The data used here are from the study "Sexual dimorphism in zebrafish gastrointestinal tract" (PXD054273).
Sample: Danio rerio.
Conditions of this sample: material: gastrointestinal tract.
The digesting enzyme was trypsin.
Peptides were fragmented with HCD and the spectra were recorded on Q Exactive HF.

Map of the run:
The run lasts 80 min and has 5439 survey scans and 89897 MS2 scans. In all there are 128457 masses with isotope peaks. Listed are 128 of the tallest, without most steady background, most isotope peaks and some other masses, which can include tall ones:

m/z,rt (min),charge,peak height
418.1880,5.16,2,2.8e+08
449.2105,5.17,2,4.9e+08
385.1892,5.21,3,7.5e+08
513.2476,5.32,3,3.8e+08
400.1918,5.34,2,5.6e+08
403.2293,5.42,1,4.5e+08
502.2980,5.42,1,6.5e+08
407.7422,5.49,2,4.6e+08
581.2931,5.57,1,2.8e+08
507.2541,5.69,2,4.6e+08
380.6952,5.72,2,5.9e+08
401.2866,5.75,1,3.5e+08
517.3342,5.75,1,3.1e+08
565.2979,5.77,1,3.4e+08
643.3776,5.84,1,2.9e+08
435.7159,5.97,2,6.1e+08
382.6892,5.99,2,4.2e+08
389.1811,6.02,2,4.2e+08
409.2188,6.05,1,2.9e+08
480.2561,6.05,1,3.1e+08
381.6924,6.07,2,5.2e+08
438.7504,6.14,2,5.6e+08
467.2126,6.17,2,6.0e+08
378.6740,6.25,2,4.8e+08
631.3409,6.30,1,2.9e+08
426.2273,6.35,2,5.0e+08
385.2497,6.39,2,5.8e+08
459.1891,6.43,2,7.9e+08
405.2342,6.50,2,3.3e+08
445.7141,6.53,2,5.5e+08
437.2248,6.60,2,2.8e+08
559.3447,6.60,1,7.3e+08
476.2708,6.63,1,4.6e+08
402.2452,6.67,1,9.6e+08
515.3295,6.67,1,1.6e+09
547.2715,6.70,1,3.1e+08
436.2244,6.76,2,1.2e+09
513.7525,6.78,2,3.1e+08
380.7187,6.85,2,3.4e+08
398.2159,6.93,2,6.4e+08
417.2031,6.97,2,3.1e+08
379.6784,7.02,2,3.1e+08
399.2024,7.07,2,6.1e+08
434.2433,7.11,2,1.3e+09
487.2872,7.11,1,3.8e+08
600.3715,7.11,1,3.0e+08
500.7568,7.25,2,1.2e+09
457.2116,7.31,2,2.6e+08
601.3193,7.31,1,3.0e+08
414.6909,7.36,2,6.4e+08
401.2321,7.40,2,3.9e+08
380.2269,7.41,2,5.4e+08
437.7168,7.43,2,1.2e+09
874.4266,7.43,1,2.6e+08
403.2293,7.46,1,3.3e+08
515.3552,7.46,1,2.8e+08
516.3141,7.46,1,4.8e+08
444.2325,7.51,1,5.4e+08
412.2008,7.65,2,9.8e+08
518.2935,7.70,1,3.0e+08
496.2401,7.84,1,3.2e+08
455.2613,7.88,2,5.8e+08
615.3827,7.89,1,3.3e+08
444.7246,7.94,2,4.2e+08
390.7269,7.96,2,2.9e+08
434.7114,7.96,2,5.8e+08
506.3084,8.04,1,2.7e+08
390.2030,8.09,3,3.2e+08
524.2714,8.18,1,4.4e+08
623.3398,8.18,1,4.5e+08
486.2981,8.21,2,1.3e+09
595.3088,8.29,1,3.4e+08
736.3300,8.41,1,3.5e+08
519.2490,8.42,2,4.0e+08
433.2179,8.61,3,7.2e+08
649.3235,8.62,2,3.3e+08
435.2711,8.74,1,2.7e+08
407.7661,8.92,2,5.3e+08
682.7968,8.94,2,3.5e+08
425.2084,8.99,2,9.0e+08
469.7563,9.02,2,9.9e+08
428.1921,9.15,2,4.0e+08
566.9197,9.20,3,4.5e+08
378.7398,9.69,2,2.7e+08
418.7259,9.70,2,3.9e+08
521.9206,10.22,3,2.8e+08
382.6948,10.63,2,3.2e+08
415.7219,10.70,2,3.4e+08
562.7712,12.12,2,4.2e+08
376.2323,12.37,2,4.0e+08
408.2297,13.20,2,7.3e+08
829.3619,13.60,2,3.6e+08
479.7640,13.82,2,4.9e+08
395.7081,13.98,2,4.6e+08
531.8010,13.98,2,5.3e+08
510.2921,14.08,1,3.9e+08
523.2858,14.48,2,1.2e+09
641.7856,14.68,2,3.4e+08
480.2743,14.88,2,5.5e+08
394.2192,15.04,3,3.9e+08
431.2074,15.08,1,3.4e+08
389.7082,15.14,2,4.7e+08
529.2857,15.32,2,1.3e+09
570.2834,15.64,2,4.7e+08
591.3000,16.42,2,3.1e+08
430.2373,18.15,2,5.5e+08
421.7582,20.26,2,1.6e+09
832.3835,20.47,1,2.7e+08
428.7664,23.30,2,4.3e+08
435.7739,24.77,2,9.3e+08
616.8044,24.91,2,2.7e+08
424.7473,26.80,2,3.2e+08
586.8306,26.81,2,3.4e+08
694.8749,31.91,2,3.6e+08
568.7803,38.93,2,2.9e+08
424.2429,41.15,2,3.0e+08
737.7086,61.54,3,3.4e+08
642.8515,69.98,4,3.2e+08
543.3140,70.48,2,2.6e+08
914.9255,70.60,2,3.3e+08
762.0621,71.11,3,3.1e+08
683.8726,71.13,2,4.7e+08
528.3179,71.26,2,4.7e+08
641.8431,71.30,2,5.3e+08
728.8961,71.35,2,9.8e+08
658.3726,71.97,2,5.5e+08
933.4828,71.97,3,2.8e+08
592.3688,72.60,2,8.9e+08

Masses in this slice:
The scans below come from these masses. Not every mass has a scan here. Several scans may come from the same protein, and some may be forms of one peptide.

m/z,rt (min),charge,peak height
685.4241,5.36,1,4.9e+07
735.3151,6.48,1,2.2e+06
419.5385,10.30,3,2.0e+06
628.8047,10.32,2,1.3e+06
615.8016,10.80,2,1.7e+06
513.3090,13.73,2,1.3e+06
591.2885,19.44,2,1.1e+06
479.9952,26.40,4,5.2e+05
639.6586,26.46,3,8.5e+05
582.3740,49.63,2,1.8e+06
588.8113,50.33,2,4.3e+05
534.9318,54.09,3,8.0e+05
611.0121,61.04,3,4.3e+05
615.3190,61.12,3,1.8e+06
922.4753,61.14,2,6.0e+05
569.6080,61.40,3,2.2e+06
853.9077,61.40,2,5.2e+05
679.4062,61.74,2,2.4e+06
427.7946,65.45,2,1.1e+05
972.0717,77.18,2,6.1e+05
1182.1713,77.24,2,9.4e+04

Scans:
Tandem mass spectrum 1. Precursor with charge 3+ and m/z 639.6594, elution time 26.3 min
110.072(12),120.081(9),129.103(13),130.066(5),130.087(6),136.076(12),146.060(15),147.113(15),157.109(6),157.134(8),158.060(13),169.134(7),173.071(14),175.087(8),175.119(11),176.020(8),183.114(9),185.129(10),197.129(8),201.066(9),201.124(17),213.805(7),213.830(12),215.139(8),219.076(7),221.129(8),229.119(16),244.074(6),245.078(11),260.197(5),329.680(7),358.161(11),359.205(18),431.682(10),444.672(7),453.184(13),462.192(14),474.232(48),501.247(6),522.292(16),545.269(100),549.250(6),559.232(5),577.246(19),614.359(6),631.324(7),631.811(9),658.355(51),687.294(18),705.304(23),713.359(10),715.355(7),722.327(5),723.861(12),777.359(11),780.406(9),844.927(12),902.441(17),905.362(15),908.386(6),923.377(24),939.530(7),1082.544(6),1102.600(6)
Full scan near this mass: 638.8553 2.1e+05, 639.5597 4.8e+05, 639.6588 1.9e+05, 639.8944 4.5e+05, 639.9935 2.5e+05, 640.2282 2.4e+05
Ranked matches:
1. IDEINETYGKHEEVIK [0.99]
Assignments: {"imm H": 110.07, "y1-H2O": 129.10, "y1-NH3": 130.09, "imm Y": 136.08, "y1": 147.11, "a2": 201.12, "b2": 229.12, "y2": 260.20, "b3": 358.16, "y12-NH3(2+)": 715.36, "y12(2+)": 723.86, "y13(2+)": 780.41, "y14(2+)": 844.93, "y15(2+)": 902.44, "y8": 939.53, "y9": 1102.60}

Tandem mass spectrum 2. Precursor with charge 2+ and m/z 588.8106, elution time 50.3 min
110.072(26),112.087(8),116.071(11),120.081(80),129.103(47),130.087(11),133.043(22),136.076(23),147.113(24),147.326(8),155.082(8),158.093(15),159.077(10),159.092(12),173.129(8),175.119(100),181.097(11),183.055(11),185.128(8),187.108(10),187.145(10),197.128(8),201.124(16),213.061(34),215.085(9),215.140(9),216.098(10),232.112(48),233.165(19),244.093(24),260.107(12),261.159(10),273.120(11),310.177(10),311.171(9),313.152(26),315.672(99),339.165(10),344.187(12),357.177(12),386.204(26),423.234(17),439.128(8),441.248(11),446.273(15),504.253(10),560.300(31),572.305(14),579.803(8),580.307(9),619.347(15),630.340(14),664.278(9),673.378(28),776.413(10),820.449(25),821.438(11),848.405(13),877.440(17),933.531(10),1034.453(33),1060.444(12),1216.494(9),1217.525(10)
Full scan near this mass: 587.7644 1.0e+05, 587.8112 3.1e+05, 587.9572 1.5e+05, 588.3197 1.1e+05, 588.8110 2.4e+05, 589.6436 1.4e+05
Ranked matches:
1. ENLFLHTFR [0.99]
Assignments: {"imm H": 110.07, "imm R-NH3": 112.09, "imm F": 120.08, "y1-NH3": 158.09, "y1": 175.12, "a2": 216.10, "b2": 244.09, "b3-H2O": 339.17, "b3": 357.18, "y3": 423.23, "y4": 560.30, "precursor-H2O(2+)": 579.80, "precursor-H2O(2+) M+1": 580.31, "y5": 673.38, "y6": 820.45, "y7": 933.53}

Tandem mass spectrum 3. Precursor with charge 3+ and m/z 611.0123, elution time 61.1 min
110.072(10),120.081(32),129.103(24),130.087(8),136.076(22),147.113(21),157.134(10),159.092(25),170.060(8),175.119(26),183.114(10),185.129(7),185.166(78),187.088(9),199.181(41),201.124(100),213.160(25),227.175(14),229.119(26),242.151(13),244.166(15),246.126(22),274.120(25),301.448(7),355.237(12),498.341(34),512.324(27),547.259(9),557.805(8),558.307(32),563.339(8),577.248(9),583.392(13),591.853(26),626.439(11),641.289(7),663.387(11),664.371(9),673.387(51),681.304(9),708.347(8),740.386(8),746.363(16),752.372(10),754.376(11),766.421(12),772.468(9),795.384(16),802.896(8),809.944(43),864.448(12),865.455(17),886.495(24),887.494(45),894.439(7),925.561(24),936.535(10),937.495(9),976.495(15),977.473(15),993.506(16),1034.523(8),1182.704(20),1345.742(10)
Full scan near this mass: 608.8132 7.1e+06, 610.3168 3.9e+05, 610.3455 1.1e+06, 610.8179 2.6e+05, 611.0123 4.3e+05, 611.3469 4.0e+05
Ranked matches:
1. LVSWYGSLGNQKPIIR [0.99]
Assignments: {"imm Y": 136.08, "imm W": 159.09, "y1": 175.12, "a2": 185.17, "b2": 213.16, "y4": 498.34, "y10(2+)": 563.34, "y11(2+)": 591.85, "y5": 626.44, "y12-H2O(2+)": 664.37, "y12(2+)": 673.39, "y13(2+)": 766.42, "y14(2+)": 809.94, "y8": 925.56, "y11": 1182.70, "y12": 1345.74}
Likely co-fragmented peptide: LGALLIDYSTR, charge 2, m/z 611.35; its peaks: b3 242.15, b4 355.24, y5 641.29, y6 754.38

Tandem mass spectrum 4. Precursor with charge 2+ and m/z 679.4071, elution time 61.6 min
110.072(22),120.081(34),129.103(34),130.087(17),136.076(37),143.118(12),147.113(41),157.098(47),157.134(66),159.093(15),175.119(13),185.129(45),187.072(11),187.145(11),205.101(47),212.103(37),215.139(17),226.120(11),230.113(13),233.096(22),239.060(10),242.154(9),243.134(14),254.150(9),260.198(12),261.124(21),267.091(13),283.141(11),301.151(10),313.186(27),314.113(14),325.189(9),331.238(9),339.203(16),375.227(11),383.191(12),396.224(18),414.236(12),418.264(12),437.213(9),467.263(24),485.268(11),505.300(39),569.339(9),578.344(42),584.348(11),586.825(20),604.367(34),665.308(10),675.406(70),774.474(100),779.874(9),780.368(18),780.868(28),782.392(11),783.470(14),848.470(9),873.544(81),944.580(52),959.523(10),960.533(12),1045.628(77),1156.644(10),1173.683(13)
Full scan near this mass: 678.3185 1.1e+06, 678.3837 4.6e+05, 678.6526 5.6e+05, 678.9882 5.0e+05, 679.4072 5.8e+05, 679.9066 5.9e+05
Ranked matches:
1. ALQTAVVAVSSALK [0.99]
Assignments: {"y1-H2O": 129.10, "y1-NH3": 130.09, "y1": 147.11, "a2": 157.13, "b2": 185.13, "int(QT-H2O)": 212.10, "int(QT)": 230.11, "y2": 260.20, "int(QTA-H2O)": 283.14, "int(QTA)": 301.15, "b3": 313.19, "y3": 331.24, "b4-H2O": 396.22, "b4": 414.24, "y4": 418.26, "b5-H2O": 467.26, "b5": 485.27, "y5": 505.30, "y12-H2O(2+)": 578.34, "b6": 584.35, "y6": 604.37, "y7": 675.41, "y8": 774.47, "y9": 873.54, "y10": 944.58, "y11": 1045.63, "y12": 1173.68}

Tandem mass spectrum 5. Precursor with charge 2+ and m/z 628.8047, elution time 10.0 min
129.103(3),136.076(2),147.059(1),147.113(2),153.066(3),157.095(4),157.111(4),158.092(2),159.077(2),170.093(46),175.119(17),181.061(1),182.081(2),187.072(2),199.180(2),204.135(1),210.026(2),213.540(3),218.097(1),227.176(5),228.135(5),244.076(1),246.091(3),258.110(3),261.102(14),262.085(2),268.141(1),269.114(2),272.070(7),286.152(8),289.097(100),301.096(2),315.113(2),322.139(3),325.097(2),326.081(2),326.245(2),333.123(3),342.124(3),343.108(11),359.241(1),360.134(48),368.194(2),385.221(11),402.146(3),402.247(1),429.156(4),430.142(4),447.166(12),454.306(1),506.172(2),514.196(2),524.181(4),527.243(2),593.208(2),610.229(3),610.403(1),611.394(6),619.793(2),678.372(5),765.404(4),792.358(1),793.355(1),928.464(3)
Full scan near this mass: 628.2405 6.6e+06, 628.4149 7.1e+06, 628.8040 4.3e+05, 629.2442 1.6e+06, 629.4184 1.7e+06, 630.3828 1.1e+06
Ranked matches:
1. GEAAYSPATPHR [0.90]
Assignments: {"imm Y": 136.08, "y1-NH3": 158.09, "a2": 159.08, "y1": 175.12, "b2": 187.07, "b3": 258.11, "y6": 678.37, "y7": 765.40, "y8": 928.46}

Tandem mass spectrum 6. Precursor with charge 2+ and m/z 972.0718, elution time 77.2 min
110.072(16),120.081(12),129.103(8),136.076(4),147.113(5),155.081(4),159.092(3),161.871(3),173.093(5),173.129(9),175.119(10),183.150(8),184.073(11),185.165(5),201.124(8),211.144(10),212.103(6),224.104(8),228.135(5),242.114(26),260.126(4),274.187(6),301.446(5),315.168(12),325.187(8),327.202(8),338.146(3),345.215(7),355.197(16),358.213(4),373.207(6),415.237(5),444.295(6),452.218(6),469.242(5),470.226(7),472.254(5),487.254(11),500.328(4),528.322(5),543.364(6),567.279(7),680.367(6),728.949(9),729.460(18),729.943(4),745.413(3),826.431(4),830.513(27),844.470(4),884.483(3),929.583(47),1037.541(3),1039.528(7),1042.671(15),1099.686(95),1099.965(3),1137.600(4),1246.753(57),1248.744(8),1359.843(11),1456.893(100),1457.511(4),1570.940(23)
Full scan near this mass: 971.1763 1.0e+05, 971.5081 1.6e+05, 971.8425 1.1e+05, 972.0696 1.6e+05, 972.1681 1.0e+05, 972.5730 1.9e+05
Ranked matches:
1. ATSINPLFGIVTSVVAVVR [0.99]
Assignments: {"imm F": 120.08, "b2-H2O": 155.08, "b2": 173.09, "int(SI-CO)": 173.13, "y1": 175.12, "int(PL-CO)": 183.15, "int(SI)": 201.12, "int(PL)": 211.14, "int(NP)": 212.10, "int(IN)": 228.14, "b3-H2O": 242.11, "b3": 260.13, "y2": 274.19, "int(SIN)": 315.17, "int(INP)": 325.19, "a4": 345.22, "b4-H2O": 355.20, "int(PLF)": 358.21, "b4": 373.21, "int(PLFG)": 415.24, "y4": 444.30, "b5-H2O": 469.24, "b5-NH3": 470.23, "int(NPLF)": 472.25, "b5": 487.25, "int(PLFGI)": 528.32, "y5": 543.36, "b6-NH3": 567.28, "b7-NH3": 680.37, "y14(2+)": 728.95, "y7": 729.46, "y8": 830.51, "b8": 844.47, "y9": 929.58, "y10": 1042.67, "y11": 1099.69, "y12": 1246.75, "y13": 1359.84, "y14": 1456.89, "y15": 1570.94}

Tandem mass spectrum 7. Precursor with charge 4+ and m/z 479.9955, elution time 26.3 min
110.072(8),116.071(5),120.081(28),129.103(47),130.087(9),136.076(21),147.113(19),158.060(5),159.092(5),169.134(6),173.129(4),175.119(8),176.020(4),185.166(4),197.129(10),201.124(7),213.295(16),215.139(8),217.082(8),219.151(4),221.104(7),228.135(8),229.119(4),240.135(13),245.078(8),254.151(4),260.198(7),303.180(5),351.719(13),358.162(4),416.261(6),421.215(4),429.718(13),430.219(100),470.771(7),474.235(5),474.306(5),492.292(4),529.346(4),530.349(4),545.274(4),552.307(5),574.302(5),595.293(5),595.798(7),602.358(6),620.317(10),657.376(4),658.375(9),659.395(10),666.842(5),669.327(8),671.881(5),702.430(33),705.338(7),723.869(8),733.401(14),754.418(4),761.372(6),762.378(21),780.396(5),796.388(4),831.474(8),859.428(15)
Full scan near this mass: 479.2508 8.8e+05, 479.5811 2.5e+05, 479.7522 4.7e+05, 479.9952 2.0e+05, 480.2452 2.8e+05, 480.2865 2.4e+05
Same neutral mass as scan 1, at another charge and at about the same time. Shared peaks include scan 1's b2, b3, y1, y2 and y12(2+).
Ranked matches:
1. IDEINETYGKHEEVIK [0.90]
Assignments: {"imm H": 110.07, "y1-H2O": 129.10, "y1-NH3": 130.09, "imm Y": 136.08, "y1": 147.11, "a2": 201.12, "b2": 229.12, "y2": 260.20, "b3": 358.16, "y11(2+)": 666.84, "y12(2+)": 723.87, "y6": 754.42}

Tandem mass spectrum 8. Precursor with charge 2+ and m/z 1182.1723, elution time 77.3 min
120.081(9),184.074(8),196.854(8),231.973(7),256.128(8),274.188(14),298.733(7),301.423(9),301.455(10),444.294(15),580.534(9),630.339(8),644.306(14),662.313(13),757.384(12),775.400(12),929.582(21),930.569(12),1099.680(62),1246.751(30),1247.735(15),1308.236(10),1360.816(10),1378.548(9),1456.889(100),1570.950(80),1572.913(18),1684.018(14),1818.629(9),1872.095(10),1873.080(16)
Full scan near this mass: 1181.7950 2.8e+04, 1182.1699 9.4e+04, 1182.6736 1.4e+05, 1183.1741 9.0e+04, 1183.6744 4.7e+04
Compared with scan 6, this peptide measures about 420.20 Da heavier. Shared peaks include scan 6's y2, y4, y9, y11, y12 and y14.
Ranked matches:
1. VSSFATSINPLFGIVTSVVAVVR [0.90]
Assignments: {"imm F": 120.08, "b3-H2O": 256.13, "y2": 274.19, "y4": 444.29, "b7-H2O": 662.31, "b8-H2O": 775.40, "y9": 929.58, "y11": 1099.68, "y12": 1246.75, "y14": 1456.89, "y16": 1684.02, "y18": 1872.10}

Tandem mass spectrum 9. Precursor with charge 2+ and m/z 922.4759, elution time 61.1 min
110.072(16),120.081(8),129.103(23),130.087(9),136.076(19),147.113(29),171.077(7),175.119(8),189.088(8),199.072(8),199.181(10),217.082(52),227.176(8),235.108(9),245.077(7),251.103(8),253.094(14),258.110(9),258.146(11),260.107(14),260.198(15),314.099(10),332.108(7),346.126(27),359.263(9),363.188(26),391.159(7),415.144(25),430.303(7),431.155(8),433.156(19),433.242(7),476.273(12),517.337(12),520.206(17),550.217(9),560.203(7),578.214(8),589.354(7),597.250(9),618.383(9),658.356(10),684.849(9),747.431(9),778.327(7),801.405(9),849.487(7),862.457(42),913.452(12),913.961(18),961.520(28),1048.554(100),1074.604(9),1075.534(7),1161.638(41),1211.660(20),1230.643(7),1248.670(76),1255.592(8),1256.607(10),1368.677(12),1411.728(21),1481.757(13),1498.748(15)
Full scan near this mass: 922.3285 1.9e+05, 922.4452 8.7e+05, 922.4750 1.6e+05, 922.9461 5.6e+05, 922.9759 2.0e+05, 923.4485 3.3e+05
Ranked matches:
1. DFQEIHDKLEIISEK [0.99]
Assignments: {"imm H": 110.07, "imm F": 120.08, "y1-H2O": 129.10, "y1-NH3": 130.09, "y1": 147.11, "a2": 235.11, "y2-H2O": 258.15, "y3": 363.19, "b3": 391.16, "y4": 476.27, "b4": 520.21, "y5": 589.35, "b11(2+)": 684.85, "precursor-H2O(2+)": 913.45, "precursor-NH3(2+)": 913.96, "y9": 1074.60, "y10": 1211.66, "b10": 1255.59, "b11": 1368.68, "b12": 1481.76}
Likely co-fragmented peptide: TDESYSLSVDETSAVLK, charge 2, m/z 922.45; its peaks: b2 217.08, y2 260.20, b3 346.13, y3 359.26, y4 430.30, b4 433.16, y5 517.34, y6 618.38, y9 961.52, y10 1048.55, y11 1161.64, y12 1248.67, y13 1411.73

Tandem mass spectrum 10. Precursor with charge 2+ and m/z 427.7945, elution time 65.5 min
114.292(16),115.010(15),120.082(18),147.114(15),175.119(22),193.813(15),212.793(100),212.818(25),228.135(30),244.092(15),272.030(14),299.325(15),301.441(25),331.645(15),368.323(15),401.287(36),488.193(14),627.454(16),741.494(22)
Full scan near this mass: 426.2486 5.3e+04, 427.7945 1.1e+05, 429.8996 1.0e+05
Ranked matches: unidentified

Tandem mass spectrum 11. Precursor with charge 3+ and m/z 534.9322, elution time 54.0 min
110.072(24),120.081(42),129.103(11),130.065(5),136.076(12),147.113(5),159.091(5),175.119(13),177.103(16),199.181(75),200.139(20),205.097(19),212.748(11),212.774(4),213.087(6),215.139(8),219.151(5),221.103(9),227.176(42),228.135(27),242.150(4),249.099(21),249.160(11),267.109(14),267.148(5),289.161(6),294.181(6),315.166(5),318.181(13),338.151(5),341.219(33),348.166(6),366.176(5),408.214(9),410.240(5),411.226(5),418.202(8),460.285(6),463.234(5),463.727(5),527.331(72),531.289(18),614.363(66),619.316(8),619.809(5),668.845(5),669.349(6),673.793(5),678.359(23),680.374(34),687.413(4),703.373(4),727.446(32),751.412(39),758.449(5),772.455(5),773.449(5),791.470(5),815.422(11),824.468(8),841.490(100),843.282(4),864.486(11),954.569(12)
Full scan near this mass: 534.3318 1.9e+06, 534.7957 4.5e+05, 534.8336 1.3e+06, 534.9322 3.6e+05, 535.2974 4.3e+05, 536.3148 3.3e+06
Ranked matches:
1. EHVFFQHFIEGGR [0.99]
Assignments: {"imm H": 110.07, "imm F": 120.08, "y1": 175.12, "b2-H2O": 249.10, "b2": 267.11, "y3": 289.16, "b3-H2O": 348.17, "b3": 366.18, "y7(2+)": 408.21, "y4": 418.20, "y8-H2O(2+)": 463.23, "y8-NH3(2+)": 463.73, "y5": 531.29, "y10(2+)": 619.32, "y11(2+)": 668.85, "y11(2+) M+1": 669.35, "y6": 678.36, "y7": 815.42}
Likely co-fragmented peptide: ILNLSPAALR, charge 2, m/z 534.33; its peaks: b2 227.18, b3 341.22, y5 527.33, y6 614.36, y7 727.45, y8 841.49, y9 954.57

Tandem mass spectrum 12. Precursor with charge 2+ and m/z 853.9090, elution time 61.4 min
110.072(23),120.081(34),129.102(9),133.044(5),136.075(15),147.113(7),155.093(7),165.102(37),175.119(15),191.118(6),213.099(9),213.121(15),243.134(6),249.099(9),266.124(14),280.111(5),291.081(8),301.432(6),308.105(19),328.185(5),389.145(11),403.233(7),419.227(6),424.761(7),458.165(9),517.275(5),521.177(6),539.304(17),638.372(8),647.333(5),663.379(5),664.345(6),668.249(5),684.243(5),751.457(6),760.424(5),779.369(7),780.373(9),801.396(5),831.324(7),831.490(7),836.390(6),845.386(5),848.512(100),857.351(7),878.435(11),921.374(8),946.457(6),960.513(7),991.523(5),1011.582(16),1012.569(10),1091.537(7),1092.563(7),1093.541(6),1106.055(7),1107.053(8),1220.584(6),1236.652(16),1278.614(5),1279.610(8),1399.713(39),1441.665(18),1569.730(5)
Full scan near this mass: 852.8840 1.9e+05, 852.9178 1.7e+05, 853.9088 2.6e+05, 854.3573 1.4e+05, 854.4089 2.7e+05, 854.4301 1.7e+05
Ranked matches:
1. HQYNAFNAMLENVR [0.90]
Assignments: {"imm H": 110.07, "imm F": 120.08, "imm Y": 136.08, "y1": 175.12, "b2-NH3": 249.10, "b2": 266.12, "y4": 517.28, "precursor-NH3(2+)": 845.39, "y9": 1093.54, "y11": 1278.61, "y12": 1441.67, "y13": 1569.73}

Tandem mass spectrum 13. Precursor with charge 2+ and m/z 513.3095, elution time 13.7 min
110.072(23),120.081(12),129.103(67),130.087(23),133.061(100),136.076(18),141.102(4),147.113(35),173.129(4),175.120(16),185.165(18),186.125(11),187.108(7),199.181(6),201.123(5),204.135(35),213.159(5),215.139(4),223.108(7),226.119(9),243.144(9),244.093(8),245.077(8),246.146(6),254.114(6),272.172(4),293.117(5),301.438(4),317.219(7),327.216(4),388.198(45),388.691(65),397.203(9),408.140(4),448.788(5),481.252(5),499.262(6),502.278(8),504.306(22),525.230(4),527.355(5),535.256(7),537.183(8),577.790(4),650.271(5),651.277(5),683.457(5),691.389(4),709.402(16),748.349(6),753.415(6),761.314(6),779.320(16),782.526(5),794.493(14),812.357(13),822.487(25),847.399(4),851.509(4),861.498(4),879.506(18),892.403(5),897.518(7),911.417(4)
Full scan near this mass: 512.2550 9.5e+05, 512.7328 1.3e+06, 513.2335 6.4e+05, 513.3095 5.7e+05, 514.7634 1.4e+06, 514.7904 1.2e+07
Ranked matches:
1. ENVRPLLGK [0.99]
Assignments: {"y1-H2O": 129.10, "y1-NH3": 130.09, "y1": 147.11, "y2-H2O": 186.13, "y2-NH3": 187.11, "y2": 204.14, "b2": 244.09, "y3": 317.22, "y8(2+)": 448.79, "b4-H2O": 481.25, "b4": 499.26, "precursor-H2O(2+)": 504.31, "y5": 527.36, "y6": 683.46, "b6-H2O": 691.39, "b6": 709.40, "y7": 782.53, "a7": 794.49, "b7": 822.49, "a8": 851.51, "b8-H2O": 861.50, "b8": 879.51}

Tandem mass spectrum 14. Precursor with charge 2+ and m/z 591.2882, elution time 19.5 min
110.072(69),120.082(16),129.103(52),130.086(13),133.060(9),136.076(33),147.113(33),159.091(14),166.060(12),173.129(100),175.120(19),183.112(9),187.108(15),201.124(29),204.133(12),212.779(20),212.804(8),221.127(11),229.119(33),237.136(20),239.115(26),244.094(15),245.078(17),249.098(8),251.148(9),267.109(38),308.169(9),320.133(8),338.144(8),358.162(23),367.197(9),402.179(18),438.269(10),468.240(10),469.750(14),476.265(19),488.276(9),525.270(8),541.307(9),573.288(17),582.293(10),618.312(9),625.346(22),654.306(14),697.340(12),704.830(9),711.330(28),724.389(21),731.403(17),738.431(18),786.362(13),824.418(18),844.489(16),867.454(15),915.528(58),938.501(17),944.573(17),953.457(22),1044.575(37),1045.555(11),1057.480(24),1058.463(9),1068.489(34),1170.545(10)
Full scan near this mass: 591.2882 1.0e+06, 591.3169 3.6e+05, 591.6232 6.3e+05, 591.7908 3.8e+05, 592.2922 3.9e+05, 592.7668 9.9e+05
Relative to scan 7, the neutral mass is about 735.39 Da lighter. The peaks in common include scan 7's b2, b3 and y1.
Ranked matches:
1. IDEINETYGK [0.99]
Assignments: {"y1-H2O": 129.10, "y1-NH3": 130.09, "imm Y": 136.08, "y1": 147.11, "y2-NH3": 187.11, "a2": 201.12, "y2": 204.13, "b2": 229.12, "b3": 358.16, "y3": 367.20, "y4": 468.24, "y6": 711.33, "y7": 824.42, "y8": 953.46, "y9": 1068.49}
Likely co-fragmented peptide: HEALLSEVQR, charge 2, m/z 591.32; its peaks: y1 175.12, b2 267.11, b3 338.14, y6 731.40, y7 844.49, y8 915.53, y9 1044.58

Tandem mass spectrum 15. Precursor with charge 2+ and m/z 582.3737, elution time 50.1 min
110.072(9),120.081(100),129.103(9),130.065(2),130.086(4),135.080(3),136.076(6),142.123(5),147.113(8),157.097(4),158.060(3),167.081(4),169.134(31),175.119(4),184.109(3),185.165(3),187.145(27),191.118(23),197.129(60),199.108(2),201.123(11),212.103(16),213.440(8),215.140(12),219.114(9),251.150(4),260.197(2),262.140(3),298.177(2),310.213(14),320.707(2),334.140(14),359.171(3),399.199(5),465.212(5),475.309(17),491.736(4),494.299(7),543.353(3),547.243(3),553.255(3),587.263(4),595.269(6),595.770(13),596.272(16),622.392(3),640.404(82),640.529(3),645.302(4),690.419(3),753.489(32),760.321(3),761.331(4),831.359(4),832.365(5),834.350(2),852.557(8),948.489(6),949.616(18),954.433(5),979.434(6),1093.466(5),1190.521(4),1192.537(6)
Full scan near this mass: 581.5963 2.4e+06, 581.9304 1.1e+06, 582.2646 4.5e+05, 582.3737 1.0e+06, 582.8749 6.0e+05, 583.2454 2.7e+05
Ranked matches:
1. ITPVIPPSVIK [0.99]
Assignments: {"y1-H2O": 129.10, "y1-NH3": 130.09, "y1": 147.11, "a2": 187.15, "b2-H2O": 197.13, "b2": 215.14, "y2": 260.20, "int(TPV)": 298.18, "int(PVI)": 310.21, "y6(2+)": 320.71, "y9(2+)": 475.31, "int(PPSVI)": 494.30, "y5": 543.35, "y6-H2O": 622.39, "y6": 640.40, "y7": 753.49, "y8": 852.56, "y9": 949.62}

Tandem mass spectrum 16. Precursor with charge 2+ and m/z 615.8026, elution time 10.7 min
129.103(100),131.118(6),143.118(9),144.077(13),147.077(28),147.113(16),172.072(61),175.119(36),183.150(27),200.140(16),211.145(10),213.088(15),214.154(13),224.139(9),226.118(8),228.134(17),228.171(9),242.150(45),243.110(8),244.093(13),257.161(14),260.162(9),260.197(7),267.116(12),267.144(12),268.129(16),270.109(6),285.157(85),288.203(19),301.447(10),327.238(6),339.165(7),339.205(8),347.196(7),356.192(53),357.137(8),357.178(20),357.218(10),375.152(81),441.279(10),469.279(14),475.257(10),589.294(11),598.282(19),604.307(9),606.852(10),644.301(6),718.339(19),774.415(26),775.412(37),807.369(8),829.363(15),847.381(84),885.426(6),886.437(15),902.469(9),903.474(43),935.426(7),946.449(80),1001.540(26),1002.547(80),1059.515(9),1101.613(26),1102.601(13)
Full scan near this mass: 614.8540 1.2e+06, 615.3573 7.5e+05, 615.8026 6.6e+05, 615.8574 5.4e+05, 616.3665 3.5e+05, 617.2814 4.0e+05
Ranked matches:
1. NGLVEENQEAK [0.99]
Assignments: {"y1-H2O": 129.10, "a2": 144.08, "y1": 147.11, "b2": 172.07, "y2-H2O": 200.14, "a3": 257.16, "b3-H2O": 267.14, "b3-NH3": 268.13, "b3": 285.16, "y3": 347.20, "y4": 475.26, "y5": 589.29, "y6": 718.34, "y7-H2O": 829.36, "y7": 847.38, "y8": 946.45}

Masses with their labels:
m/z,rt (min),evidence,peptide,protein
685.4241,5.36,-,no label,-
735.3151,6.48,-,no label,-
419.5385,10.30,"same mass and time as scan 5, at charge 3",GEAAYSPATPHR,Uncharacterized protein LOC641325 precursor (A8E4Z6)
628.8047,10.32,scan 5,GEAAYSPATPHR,Uncharacterized protein LOC641325 precursor (A8E4Z6)
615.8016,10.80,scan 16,NGLVEENQEAK,rpz2
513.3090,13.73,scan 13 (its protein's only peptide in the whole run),ENVRPLLGK,dars2 (rests on one peptide)
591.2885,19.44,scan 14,IDEINETYGK,rpz2
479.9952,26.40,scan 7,IDEINETYGKHEEVIK,rpz2
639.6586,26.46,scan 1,IDEINETYGKHEEVIK,rpz2
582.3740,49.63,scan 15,ITPVIPPSVIK,Uncharacterized protein LOC641325 precursor (A8E4Z6)
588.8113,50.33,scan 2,ENLFLHTFR,Uncharacterized protein LOC641325 precursor (A8E4Z6)
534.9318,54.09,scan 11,EHVFFQHFIEGGR,otub1b
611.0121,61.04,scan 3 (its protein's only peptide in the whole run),LVSWYGSLGNQKPIIR,usp4 (rests on one peptide)
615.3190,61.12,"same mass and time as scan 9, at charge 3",DFQEIHDKLEIISEK,rpz2
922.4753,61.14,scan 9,DFQEIHDKLEIISEK,rpz2
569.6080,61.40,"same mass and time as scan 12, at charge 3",HQYNAFNAMLENVR,rpz2
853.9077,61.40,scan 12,HQYNAFNAMLENVR,rpz2
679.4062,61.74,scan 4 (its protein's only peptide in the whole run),ALQTAVVAVSSALK,si:dkey-183c6.9 (rests on one peptide)
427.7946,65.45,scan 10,no label,-
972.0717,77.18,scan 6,ATSINPLFGIVTSVVAVVR,rpz2
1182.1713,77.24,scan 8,VSSFATSINPLFGIVTSVVAVVR,rpz2

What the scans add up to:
- Scans 1, 6, 7, 8, 9, 12, 14 and 16: 7 peptides of Rapunzel 2 (rpz2, B9VEN1). These scans cover residues 21-54, 56-70 and 80-109 of its 225 residues.
- Scans 2, 5 and 15: 3 peptides of Uncharacterized protein LOC641325 precursor (zgc:158580, A8E4Z6). These scans cover residues 86-96, 156-167 and 262-270 of its 313 residues.